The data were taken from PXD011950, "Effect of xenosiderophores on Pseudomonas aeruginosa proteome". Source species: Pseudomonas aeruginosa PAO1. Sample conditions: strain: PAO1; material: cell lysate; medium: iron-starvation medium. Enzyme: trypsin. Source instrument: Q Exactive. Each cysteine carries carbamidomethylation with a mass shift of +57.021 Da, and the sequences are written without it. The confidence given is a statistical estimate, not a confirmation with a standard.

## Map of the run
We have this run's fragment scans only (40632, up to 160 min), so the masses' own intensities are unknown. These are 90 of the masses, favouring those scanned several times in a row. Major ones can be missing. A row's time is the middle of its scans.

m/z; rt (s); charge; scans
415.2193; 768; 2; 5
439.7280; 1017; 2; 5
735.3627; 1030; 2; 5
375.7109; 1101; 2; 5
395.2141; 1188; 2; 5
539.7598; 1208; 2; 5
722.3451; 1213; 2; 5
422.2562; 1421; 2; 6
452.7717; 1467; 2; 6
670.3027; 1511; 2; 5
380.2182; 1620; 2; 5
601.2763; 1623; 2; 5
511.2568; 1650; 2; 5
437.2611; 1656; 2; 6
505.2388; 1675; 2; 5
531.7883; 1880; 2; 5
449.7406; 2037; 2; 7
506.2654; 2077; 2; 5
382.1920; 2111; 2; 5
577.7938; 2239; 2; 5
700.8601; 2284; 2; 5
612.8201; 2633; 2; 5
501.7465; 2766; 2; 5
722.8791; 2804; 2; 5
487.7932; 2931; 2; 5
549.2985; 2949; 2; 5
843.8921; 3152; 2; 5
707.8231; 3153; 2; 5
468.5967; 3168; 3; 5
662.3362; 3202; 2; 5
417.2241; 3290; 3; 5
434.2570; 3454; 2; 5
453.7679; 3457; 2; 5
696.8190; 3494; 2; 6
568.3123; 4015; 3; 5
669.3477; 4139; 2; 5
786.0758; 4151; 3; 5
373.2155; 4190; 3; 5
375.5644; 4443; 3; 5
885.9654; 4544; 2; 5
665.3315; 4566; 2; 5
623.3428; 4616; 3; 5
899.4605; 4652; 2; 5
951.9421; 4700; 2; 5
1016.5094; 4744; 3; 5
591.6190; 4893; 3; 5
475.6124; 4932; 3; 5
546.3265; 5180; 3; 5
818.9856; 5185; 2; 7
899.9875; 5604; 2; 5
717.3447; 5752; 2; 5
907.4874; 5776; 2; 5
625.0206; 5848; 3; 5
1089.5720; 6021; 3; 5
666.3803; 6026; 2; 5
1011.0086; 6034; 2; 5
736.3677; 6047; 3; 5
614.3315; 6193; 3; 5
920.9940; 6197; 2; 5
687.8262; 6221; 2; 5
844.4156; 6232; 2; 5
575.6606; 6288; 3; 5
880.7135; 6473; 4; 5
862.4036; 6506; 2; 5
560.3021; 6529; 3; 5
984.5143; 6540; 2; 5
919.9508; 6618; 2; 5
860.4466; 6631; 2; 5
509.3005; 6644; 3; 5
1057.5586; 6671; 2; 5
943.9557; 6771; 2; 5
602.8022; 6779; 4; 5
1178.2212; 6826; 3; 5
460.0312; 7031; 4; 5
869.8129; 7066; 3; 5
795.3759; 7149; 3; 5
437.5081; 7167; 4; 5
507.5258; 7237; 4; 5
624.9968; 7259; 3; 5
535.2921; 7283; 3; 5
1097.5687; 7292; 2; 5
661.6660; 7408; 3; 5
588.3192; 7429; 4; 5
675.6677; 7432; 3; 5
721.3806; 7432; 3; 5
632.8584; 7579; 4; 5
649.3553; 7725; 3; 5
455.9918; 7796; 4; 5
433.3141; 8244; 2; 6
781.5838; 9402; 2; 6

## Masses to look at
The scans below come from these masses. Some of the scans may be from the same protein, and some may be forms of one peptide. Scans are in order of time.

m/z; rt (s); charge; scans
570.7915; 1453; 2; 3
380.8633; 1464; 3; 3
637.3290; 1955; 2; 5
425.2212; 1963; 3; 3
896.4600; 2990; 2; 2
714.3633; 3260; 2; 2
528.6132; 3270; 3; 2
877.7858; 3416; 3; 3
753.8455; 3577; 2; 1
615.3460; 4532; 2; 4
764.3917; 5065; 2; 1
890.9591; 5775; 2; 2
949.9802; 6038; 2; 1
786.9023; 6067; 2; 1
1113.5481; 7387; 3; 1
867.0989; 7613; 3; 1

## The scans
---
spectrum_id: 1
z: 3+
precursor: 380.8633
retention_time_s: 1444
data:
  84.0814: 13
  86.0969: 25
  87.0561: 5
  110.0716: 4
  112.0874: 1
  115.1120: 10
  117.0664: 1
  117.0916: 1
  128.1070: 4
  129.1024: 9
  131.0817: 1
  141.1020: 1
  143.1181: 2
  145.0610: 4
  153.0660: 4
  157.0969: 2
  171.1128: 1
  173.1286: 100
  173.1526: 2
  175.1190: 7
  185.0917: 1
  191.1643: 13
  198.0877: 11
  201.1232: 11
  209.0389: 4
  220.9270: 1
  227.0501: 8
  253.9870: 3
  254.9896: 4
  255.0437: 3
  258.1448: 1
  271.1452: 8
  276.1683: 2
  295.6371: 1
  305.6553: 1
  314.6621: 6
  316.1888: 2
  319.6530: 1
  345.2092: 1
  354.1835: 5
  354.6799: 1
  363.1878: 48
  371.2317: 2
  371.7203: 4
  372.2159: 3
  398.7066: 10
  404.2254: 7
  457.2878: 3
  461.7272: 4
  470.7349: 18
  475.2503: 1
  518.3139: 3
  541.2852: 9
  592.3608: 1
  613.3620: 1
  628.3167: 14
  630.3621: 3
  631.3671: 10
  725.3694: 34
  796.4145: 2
Interpreted peaks: imm L/I 86.10, imm H 110.07, imm R-NH3 112.09, int GS-CO 117.07, int LG-CO 143.12, int GS 145.06, int PS-CO 157.10, int LG 171.11, a(2) 173.13, y(1) 175.12, int PS 185.09, b(2) 201.12, b(3) 258.14, y(4)++ 271.15, y(2) 276.17, y(5)-H2O++ 305.66, y(5)++ 314.66, y(6)-H2O++ 354.18, y(6)++ 363.19, y(7)++ 398.71, y(3) 404.23, y(9)-H2O++ 461.73, y(9)++ 470.73, y(4) 541.29, y(5) 628.32, y(6) 725.37
What it could be:
1. SLGSAPSHQTR	almost certain
Protein: Tim44-like domain-containing protein (PA5528, Q9HT45)

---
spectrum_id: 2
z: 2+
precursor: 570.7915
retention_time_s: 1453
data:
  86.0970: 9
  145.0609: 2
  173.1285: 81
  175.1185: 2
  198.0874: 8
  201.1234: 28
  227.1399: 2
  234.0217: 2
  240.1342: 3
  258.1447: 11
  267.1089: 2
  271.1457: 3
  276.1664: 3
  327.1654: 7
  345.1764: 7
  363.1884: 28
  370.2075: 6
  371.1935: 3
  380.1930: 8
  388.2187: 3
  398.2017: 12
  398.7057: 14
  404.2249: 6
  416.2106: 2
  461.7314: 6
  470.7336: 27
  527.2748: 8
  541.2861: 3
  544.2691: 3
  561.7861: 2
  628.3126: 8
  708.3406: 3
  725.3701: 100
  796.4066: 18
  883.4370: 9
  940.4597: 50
Same neutral mass as scan 1, at another charge and at about the same time. Shared peaks include that scan's y(2), y(3), y(4), y(5), y(6), y(6)++, y(7)++ and y(9)++.
Interpreted peaks: imm L/I 86.10, int GS 145.06, a(2) 173.13, y(1) 175.12, b(2) 201.12, b(3)-H2O 240.13, b(3) 258.14, y(2) 276.17, b(4)-H2O 327.17, b(4) 345.18, y(6)++ 363.19, a(5) 388.22, b(5)-H2O 398.20, y(7)++ 398.71, y(3) 404.22, b(5) 416.21, y(9)-H2O++ 461.73, y(9)++ 470.73, y(10)++ 527.27, y(4) 541.29, prec-H2O++ 561.79, y(5) 628.31, y(6)-NH3 708.34, y(6) 725.37, y(7) 796.41, y(8) 883.44, y(9) 940.46
What it could be:
1. SLGSAPSHQTR	almost certain
Protein: Tim44-like domain-containing protein (PA5528, Q9HT45)

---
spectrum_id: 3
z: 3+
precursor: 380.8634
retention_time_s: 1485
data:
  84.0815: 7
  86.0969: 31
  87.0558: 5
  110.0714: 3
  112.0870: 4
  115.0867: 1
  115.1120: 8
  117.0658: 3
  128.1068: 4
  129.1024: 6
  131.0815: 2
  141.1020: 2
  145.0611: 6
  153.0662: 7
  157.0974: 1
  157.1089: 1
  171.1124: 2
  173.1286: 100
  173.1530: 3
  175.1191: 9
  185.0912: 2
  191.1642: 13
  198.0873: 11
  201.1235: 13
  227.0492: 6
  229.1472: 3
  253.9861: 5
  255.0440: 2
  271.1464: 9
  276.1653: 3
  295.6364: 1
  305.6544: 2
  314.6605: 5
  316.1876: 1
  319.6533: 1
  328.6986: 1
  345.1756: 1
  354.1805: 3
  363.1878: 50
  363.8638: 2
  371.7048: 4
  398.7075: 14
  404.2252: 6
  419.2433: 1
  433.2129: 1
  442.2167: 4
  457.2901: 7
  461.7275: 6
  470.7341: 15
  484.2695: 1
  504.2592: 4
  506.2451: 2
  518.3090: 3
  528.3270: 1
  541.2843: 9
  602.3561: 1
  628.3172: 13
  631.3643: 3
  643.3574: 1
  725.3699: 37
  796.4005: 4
Same neutral mass as scan 2, in a different charge state. Shared peaks include that scan's y(3), y(4), y(5), y(6), y(6)++, y(7), y(7)++ and y(9)++.
Interpreted peaks: imm L/I 86.10, imm H 110.07, imm R-NH3 112.09, int GS-CO 117.07, int GS 145.06, int PS-CO 157.10, y(1)-H2O 157.11, int LG 171.11, a(2) 173.13, y(1) 175.12, int PS 185.09, b(2) 201.12, y(4)++ 271.15, y(2) 276.17, y(5)-H2O++ 305.65, y(5)++ 314.66, b(4) 345.18, y(6)-H2O++ 354.18, y(6)++ 363.19, y(7)++ 398.71, y(3) 404.23, b(9)++ 433.21, y(9)-H2O++ 461.73, y(9)++ 470.73, y(4) 541.28, y(5) 628.32, y(6) 725.37, y(7) 796.40
What it could be:
1. SLGSAPSHQTR	almost certain
Protein: Tim44-like domain-containing protein (PA5528, Q9HT45)

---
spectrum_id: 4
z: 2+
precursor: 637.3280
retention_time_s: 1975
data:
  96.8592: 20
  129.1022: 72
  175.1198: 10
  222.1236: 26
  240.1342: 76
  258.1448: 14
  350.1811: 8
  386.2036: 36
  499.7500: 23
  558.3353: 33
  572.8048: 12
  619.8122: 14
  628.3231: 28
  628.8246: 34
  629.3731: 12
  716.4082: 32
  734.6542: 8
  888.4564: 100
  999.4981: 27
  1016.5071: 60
Interpreted peaks: y(1) 175.12, b(2)-H2O 240.13, b(2) 258.14, b(3) 386.20, y(11)-H2O++ 499.75, y(6) 558.34, y(12)++ 572.80, prec-H2O++ 628.32, prec-NH3++ 628.82, y(7) 629.37, y(8) 716.41, y(10) 888.46, y(11)-NH3 999.50, y(11) 1016.51
What it could be:
1. EKQGDSAGAALAR	almost certain
Protein: Uncharacterized protein (PA4699, Q9HV97)

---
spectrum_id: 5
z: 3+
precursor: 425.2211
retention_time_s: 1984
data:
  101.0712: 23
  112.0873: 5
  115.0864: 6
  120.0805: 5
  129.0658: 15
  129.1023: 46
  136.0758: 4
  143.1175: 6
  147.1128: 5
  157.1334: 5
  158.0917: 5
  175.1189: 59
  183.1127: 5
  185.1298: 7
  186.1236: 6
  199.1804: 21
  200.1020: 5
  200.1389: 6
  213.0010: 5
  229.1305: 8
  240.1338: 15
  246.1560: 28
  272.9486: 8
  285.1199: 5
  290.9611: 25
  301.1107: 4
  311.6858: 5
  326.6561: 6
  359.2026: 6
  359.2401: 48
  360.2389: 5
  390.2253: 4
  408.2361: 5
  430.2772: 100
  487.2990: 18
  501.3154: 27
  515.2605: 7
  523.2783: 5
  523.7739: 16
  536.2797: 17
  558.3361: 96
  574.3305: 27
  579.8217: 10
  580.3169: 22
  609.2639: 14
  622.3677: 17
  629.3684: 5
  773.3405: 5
The same neutral mass as scan 4, at another charge and at about the same time. The peaks in common include that scan's y(1), y(6) and y(7).
Interpreted peaks: imm Q 101.07, imm R-NH3 112.09, int AG 129.07, int AL-CO 157.13, y(1)-NH3 158.09, y(1) 175.12, int AL 185.13, int AGA 200.10, y(2)-NH3 229.13, b(2)-H2O 240.13, y(2) 246.16, y(3) 359.24, y(4) 430.28, y(5) 501.32, y(6) 558.34, y(7) 629.37, b(8) 773.34
What it could be:
1. EKQGDSAGAALAR	almost certain
Protein: Uncharacterized protein (PA4699, Q9HV97)

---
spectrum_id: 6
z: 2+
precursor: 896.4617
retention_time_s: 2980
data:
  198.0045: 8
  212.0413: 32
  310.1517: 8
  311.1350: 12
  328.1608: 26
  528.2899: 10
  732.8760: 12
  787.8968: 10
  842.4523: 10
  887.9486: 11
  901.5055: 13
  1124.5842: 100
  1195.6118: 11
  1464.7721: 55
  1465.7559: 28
Interpreted peaks: b(3)-H2O 310.15, b(3)-NH3 311.14, b(3) 328.16, y(5) 528.29, y(16)++ 732.88, y(17)-H2O++ 787.90, y(9) 842.45, prec-NH3++ 887.95, y(12) 1124.58, y(13) 1195.61, y(16) 1464.77
What it could be:
1. QAQPATAPNATAAAPNAAR	highly likely
Protein: Tim44-like domain-containing protein (PA5528, Q9HT45)

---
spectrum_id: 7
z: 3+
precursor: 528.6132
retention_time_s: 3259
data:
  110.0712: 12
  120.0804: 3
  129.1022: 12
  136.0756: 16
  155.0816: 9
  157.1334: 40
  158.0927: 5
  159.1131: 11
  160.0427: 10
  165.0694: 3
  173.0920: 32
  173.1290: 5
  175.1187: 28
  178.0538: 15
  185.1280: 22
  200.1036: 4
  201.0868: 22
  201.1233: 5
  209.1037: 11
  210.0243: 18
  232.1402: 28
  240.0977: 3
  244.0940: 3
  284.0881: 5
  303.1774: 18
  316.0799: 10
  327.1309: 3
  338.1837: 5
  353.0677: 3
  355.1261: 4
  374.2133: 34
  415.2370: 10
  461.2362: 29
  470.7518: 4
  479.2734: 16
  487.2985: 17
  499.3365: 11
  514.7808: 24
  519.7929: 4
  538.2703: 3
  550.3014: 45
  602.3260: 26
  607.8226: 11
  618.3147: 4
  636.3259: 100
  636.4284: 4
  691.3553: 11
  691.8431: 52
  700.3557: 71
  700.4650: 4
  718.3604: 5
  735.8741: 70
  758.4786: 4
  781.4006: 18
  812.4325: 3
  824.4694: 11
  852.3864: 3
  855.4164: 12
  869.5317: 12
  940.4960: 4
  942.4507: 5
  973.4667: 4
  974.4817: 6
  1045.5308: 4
Interpreted peaks: a(2) 157.13, y(1)-NH3 158.09, int AE-CO 173.09, y(1) 175.12, b(2) 185.13, int AQ 200.10, int AE 201.09, int GDA 244.09, y(7)++ 415.24, y(8)-NH3++ 470.75, y(9)++ 514.78, y(10)++ 550.30, y(11)++ 607.82, y(12)++ 636.33, y(13)-H2O++ 691.36, y(13)-NH3++ 691.84, y(13)++ 700.36, y(14)++ 735.87, y(7)-NH3 812.43, y(8)-NH3 940.50
What it could be:
1. LAQGDAAQAEQVARR	almost certain
Protein: Uncharacterized protein (PA4699, Q9HV97)

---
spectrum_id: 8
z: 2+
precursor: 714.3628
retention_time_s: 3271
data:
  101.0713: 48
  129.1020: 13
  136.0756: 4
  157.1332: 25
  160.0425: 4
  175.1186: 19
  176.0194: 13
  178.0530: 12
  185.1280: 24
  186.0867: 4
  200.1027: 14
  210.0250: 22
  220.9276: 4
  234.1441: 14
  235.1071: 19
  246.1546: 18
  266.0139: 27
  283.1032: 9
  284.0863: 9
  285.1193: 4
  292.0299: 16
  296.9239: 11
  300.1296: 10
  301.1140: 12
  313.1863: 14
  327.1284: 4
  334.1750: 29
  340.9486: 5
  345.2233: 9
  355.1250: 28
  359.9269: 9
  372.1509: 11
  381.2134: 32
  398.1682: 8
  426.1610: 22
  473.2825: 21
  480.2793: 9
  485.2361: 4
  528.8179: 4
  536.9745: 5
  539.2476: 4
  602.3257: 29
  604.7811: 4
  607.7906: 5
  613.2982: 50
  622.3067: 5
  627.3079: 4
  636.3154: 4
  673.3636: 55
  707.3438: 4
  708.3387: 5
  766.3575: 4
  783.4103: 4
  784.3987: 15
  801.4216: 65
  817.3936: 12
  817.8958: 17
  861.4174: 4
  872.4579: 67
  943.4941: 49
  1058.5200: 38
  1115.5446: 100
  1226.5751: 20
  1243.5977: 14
Compared with scan 7, this peptide measures about 156.11 Da lighter. Recurring here: that scan's b(2) and y(1). Moved by the same mass, divided by the ion's charge: that scan's y(13)++ to 622.31 (y(12)++ here).
Interpreted peaks: imm Q 101.07, a(2) 157.13, y(1) 175.12, b(2) 185.13, int QG 186.09, int AQ 200.10, y(2) 246.15, int QGD 301.11, b(3) 313.19, y(3) 345.22, int AQGD 372.15, y(4) 473.28, b(5) 485.24, b(6)-NH3 539.25, y(5) 602.33, y(12)-H2O++ 613.30, y(12)++ 622.31, b(7) 627.31, y(6) 673.36, y(7)-H2O 783.41, y(7)-NH3 784.40, y(7) 801.42, y(8) 872.46, y(9) 943.49, y(10) 1058.52, y(11) 1115.54, y(12)-NH3 1226.58, y(12) 1243.60
What it could be:
1. LAQGDAAQAEQVAR	almost certain
Protein: Uncharacterized protein (PA4699, Q9HV97)

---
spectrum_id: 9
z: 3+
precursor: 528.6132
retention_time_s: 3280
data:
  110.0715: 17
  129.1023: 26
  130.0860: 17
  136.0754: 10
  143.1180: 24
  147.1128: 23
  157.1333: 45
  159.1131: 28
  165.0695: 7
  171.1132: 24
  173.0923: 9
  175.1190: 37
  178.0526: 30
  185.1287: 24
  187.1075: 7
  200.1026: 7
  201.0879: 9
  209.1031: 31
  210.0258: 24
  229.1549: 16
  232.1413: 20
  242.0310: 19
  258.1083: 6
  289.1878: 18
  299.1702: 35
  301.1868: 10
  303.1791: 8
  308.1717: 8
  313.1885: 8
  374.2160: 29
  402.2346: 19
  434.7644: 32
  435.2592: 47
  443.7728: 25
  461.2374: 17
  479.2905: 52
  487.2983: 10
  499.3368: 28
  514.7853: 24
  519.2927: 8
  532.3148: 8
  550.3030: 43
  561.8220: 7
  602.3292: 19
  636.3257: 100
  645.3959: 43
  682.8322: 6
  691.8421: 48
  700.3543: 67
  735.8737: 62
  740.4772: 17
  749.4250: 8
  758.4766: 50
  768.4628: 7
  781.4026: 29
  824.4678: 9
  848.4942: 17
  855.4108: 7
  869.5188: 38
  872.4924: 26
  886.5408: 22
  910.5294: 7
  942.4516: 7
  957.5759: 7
The same precursor as scan 7 and at about the same time. Shared peaks include scan 7's b(2), y(1), y(9)++, y(10)++, y(12)++, y(13)++ and y(14)++.
Interpreted peaks: a(2) 157.13, y(1) 175.12, b(2) 185.13, int DAA 258.11, b(3) 313.19, y(9)++ 514.79, y(10)++ 550.30, y(12)++ 636.33, y(13)-NH3++ 691.84, y(13)++ 700.35, y(14)++ 735.87
What it could be:
1. LAQGDAAQAEQVARR	highly likely
Protein: Uncharacterized protein (PA4699, Q9HV97)
Probably mixed in: VAQLLKDAAK (2+), giving y(1) 147.11, b(2) 171.11, y(3) 289.19, b(3) 299.17, y(6) 645.40, y(7) 758.48, b(7) 768.46, y(8) 886.54, y(9) 957.58

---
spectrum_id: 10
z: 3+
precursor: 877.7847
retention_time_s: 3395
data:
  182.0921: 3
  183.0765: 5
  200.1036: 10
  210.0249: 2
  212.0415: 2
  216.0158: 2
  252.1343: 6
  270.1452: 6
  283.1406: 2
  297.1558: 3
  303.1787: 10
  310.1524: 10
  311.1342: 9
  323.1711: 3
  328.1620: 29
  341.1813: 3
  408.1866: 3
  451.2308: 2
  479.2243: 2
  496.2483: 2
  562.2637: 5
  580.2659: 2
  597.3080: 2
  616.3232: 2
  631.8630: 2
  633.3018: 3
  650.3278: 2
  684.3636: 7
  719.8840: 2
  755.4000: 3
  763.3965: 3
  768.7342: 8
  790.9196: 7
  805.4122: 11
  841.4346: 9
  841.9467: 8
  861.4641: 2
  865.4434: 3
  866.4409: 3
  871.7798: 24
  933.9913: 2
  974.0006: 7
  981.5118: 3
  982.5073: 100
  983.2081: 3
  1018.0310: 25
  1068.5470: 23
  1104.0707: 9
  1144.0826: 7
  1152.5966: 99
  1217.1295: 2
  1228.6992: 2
Interpreted peaks: b(2)-H2O 182.09, b(2)-NH3 183.08, b(2) 200.10, int PAT-H2O 252.13, int PAT 270.15, int APN 283.14, int AQP 297.16, b(3)-H2O 310.15, b(3)-NH3 311.13, b(3) 328.16, int PATA 341.18, b(4)-NH3 408.19, b(5)-NH3 479.22, b(5) 496.25, b(6)-NH3 580.27, b(6) 597.31, b(7)-H2O 650.33, y(15)++ 684.36, y(16)++ 719.88, y(17)++ 755.40, y(26)+++ 768.73, y(18)++ 790.92, y(19)++ 841.43, prec-H2O+++ 871.78, y(21)++ 933.99, y(22)-NH3++ 974.00, y(22)++ 982.51, y(23)++ 1018.03, y(24)++ 1068.55, y(25)++ 1104.07, y(26)-NH3++ 1144.08, y(26)++ 1152.60
What it could be:
1. QAQPATAPNATAAAPNAARPAAAASGASR	highly likely
Protein: Tim44-like domain-containing protein (PA5528, Q9HT45)

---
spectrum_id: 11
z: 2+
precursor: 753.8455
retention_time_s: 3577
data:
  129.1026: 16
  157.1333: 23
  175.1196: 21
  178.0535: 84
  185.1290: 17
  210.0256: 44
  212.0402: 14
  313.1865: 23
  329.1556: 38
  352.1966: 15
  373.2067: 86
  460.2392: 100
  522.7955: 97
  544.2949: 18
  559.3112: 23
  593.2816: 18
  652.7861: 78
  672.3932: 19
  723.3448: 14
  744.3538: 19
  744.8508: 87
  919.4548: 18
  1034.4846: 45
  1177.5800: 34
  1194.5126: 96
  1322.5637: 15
Interpreted peaks: y(1)-H2O 129.10, a(2) 157.13, b(2) 185.13, b(3) 313.19, y(3) 373.21, y(4) 460.24, y(5) 559.31, y(11)-H2O++ 652.79, y(6) 672.39, prec-H2O++ 744.85, y(8) 919.45, y(9) 1034.48, y(10) 1194.51, y(11) 1322.56
What it could be:
1. LAQCDSCIVSPEK	highly likely
Protein: DUF2797 domain-containing protein (PA3084, Q9HZC4)

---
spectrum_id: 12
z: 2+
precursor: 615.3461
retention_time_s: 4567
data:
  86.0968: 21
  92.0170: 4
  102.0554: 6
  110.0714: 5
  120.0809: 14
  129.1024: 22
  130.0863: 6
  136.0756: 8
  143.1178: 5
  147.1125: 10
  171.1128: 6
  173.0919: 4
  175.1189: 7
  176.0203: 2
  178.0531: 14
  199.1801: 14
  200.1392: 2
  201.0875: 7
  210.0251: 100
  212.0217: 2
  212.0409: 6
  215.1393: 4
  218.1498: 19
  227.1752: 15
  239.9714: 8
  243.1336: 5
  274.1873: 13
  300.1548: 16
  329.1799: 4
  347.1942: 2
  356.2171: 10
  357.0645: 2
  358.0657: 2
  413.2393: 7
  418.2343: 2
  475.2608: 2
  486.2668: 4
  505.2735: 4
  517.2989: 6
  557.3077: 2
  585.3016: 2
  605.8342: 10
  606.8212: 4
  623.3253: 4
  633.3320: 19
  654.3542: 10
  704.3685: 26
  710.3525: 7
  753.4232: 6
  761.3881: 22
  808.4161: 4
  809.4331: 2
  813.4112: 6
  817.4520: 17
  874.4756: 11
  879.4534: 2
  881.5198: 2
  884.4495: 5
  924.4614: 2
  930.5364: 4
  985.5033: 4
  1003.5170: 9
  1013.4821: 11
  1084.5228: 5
Interpreted peaks: imm L/I 86.10, imm E 102.06, a(2) 143.12, b(2) 171.11, y(1) 175.12, y(2) 274.19, b(3) 300.15, int ELL 356.22, b(4) 413.24, y(5) 505.27, y(6) 633.33, y(7) 704.37, y(8) 817.45, y(9) 930.54
What it could be:
1. LGELLAQSGSVR	almost certain
Protein: Probable transcriptional regulator (PA0533, Q9I603)
Probably mixed in: EAFKVHGIEAK (2+), giving y(1) 147.11, b(2) 201.09, y(2) 218.15, y(3) 347.19, y(5) 517.30, y(6) 654.35, y(7) 753.42, y(8) 881.52

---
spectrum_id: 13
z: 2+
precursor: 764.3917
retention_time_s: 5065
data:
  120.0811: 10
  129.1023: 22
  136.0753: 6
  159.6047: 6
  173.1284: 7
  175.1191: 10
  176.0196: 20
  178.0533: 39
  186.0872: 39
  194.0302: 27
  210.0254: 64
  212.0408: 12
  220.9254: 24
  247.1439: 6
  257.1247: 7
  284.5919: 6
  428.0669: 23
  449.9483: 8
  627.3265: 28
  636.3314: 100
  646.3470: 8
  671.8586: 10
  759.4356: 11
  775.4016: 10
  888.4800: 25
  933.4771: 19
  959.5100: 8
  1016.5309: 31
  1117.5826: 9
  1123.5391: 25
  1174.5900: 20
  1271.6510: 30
Interpreted peaks: y(1) 175.12, b(2) 186.09, b(3) 257.12, y(13)-H2O++ 627.33, y(13)++ 636.33, y(6) 646.35, y(14)++ 671.86, y(7) 759.44, y(8) 888.48, y(9) 959.51, y(10) 1016.53, y(11) 1117.58, y(12) 1174.59, y(13) 1271.65
What it could be:
1. ANAPGTGAELADLTAR	almost certain
Protein: Probable transcriptional regulator (PA0533, Q9I603)

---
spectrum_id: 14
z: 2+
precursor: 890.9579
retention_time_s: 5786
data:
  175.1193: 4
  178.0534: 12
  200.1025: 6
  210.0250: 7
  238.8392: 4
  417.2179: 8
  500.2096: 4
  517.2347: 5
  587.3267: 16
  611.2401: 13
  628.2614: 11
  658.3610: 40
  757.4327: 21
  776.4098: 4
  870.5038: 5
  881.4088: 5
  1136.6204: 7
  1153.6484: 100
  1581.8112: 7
Interpreted peaks: b(2) 200.10, y(3) 417.22, b(5) 500.21, y(5) 587.33, b(6)-NH3 611.24, b(6) 628.26, y(6) 658.36, y(7) 757.43, y(8) 870.50, y(10)-NH3 1136.62, y(10) 1153.65, y(14) 1581.81
What it could be:
1. AQGENQPWLVAGIRQN	almost certain
Protein: Tim44-like domain-containing protein (PA5528, Q9HT45)

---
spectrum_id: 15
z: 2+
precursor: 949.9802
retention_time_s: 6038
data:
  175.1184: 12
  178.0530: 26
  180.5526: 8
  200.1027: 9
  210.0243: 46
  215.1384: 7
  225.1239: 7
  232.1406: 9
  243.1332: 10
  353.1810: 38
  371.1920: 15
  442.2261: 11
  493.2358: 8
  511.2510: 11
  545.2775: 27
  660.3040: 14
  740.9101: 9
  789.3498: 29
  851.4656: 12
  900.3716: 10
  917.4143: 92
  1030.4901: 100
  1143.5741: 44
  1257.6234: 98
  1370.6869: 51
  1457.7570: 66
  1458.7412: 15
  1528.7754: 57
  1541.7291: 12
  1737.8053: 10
Interpreted peaks: y(1) 175.12, int QA 200.10, a(2) 215.14, b(2)-H2O 225.12, y(2) 232.14, b(2) 243.13, b(3)-H2O 353.18, b(3) 371.19, b(4) 442.23, b(5)-H2O 511.25, y(5) 545.28, y(6) 660.30, y(7) 789.35, b(8)-H2O 851.47, y(8)-NH3 900.37, y(8) 917.41, y(9) 1030.49, y(10) 1143.57, y(11) 1257.62, y(12) 1370.69, y(14) 1528.78
What it could be:
1. ELQASLNLLQEDQNAGR	almost certain
Protein: Probable two-component response regulator (PA2798, Q9I045)

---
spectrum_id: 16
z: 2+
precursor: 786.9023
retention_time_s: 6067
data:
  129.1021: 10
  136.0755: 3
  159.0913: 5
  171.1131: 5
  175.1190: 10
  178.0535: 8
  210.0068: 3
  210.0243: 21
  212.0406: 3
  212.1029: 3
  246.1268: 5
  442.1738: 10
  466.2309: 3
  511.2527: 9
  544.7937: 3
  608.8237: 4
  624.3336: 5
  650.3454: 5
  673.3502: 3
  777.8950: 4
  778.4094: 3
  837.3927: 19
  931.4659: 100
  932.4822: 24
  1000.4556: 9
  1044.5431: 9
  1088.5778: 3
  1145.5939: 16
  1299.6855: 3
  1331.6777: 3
Interpreted peaks: b(2) 171.11, y(1) 175.12, y(8)++ 466.23, b(6)-H2O 511.25, b(7)-H2O 624.33, prec-H2O++ 777.90, y(8) 931.47, y(9) 1044.54, y(10) 1145.59, y(12) 1331.68
What it could be:
1. LGAGETIPQMEASLR	highly likely
Protein: Probable transcriptional regulator (PA0533, Q9I603)

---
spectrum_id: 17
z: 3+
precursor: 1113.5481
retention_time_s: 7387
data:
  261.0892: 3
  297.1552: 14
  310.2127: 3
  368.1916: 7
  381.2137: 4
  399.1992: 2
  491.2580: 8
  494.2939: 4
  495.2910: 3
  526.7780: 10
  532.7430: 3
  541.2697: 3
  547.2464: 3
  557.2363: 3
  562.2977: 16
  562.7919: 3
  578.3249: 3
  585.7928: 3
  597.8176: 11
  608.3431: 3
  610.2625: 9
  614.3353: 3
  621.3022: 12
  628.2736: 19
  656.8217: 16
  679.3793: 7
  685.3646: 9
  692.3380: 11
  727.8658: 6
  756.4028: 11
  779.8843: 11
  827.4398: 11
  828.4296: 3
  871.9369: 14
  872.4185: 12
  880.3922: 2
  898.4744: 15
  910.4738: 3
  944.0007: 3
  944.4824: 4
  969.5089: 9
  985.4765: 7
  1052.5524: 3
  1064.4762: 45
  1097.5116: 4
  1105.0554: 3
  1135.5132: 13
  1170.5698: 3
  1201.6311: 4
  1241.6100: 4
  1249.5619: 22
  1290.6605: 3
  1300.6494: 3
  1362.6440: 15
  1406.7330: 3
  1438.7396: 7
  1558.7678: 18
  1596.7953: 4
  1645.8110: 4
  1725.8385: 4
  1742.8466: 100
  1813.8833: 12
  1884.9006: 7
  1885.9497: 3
Interpreted peaks: b(2) 261.09, int PAQ 297.16, int PVI 310.21, int PAQA 368.19, int PSPV 381.21, int PSPVI 494.29, int PVINA 495.29, y(8)++ 532.74, y(4) 547.25, b(5) 557.24, int PAQAPI 578.32, int PSPVIN 608.34, b(6)-H2O 610.26, b(6) 628.27, y(13)++ 779.88, y(15)++ 871.94, y(6) 880.39, b(9) 985.48, y(8) 1064.48, y(9) 1135.51, b(12) 1170.57, b(13) 1241.61, y(10) 1249.56, y(11) 1362.64, y(13) 1558.77, b(18) 1596.80, y(14) 1645.81, y(15)-NH3 1725.84, y(15) 1742.85, y(16) 1813.88, y(17) 1884.90
What it could be:
1. EMPAQAPIFGGAAAAAAAPSPVINAPSWFNEER	almost certain
Protein: Tim44-like domain-containing protein (PA5528, Q9HT45)

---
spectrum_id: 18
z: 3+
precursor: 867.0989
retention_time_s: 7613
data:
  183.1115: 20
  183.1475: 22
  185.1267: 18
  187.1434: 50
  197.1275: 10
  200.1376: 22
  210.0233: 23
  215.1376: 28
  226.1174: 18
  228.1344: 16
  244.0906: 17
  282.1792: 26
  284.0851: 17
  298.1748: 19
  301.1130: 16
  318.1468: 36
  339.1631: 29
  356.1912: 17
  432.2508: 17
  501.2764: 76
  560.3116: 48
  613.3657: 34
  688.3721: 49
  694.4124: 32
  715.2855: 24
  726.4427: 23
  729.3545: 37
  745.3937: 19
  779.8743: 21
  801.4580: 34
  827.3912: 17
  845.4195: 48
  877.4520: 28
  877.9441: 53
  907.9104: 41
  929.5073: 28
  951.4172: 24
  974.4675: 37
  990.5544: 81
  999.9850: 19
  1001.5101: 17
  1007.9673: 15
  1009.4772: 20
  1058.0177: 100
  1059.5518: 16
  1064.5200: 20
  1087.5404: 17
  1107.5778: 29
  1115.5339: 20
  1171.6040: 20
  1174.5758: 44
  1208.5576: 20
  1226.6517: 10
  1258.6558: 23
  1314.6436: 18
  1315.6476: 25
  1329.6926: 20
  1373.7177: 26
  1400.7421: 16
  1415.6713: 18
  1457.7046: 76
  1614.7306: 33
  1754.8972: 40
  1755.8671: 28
Interpreted peaks: a(2) 200.14, b(2) 228.13, int PVT 298.17, b(3)-NH3 339.16, b(3) 356.19, b(6)-NH3 715.29, y(12)++ 729.35, y(13)++ 779.87, b(7)-H2O 827.39, y(7) 845.42, y(15)++ 877.94, y(8) 974.47, y(17)++ 999.99, y(9) 1087.54, y(10) 1174.58, y(12) 1457.70, y(15) 1754.90
What it could be:
1. QVQMNMLPVTPWSIEGLEFSHR	highly likely
Protein: Probable two-component response regulator (PA2798, Q9I045)

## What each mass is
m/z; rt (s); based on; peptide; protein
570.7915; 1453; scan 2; SLGSAPSHQTR; Tim44-like domain-containing protein (Q9HT45)
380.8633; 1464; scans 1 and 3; SLGSAPSHQTR; Tim44-like domain-containing protein (Q9HT45)
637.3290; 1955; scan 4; EKQGDSAGAALAR; Uncharacterized protein (Q9HV97)
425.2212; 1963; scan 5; EKQGDSAGAALAR; Uncharacterized protein (Q9HV97)
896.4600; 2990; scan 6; QAQPATAPNATAAAPNAAR; Tim44-like domain-containing protein (Q9HT45)
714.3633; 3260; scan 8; LAQGDAAQAEQVAR; Uncharacterized protein (Q9HV97)
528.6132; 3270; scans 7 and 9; LAQGDAAQAEQVARR; Uncharacterized protein (Q9HV97)
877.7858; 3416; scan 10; QAQPATAPNATAAAPNAARPAAAASGASR; Tim44-like domain-containing protein (Q9HT45)
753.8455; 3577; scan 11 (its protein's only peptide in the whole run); LAQCDSCIVSPEK; DUF2797 domain-containing protein (Q9HZC4) (rests on one peptide)
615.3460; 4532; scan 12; LGELLAQSGSVR; Probable transcriptional regulator (Q9I603)
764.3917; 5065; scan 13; ANAPGTGAELADLTAR; Probable transcriptional regulator (Q9I603)
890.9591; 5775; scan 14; AQGENQPWLVAGIRQN; Tim44-like domain-containing protein (Q9HT45)
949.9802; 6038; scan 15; ELQASLNLLQEDQNAGR; Probable two-component response regulator (Q9I045)
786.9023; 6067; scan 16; LGAGETIPQMEASLR; Probable transcriptional regulator (Q9I603)
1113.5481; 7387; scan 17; EMPAQAPIFGGAAAAAAAPSPVINAPSWFNEER; Tim44-like domain-containing protein (Q9HT45)
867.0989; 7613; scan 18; QVQMNMLPVTPWSIEGLEFSHR; Probable two-component response regulator (Q9I045)

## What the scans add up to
- Scans 1, 2, 3, 6, 10, 14 and 17: 5 peptides of Tim44-like domain-containing protein (PA5528, Q9HT45). These scans cover residues 31-70, 138-170 and 269-284 of its 284 residues.
- Scans 4, 5, 7, 8 and 9: 3 peptides of Uncharacterized protein (PA4699, Q9HV97). These scans cover residues 202-216 and 240-252 of its 259 residues.
- Scans 12, 13 and 16: 3 peptides of Probable transcriptional regulator (PA0533, Q9I603). These scans cover residues 207-221, 327-338 and 414-429 of its 496 residues.
- Scans 15 and 18: 2 peptides of Probable two-component response regulator (PA2798, Q9I045). These scans cover residues 144-182 of its 394 residues.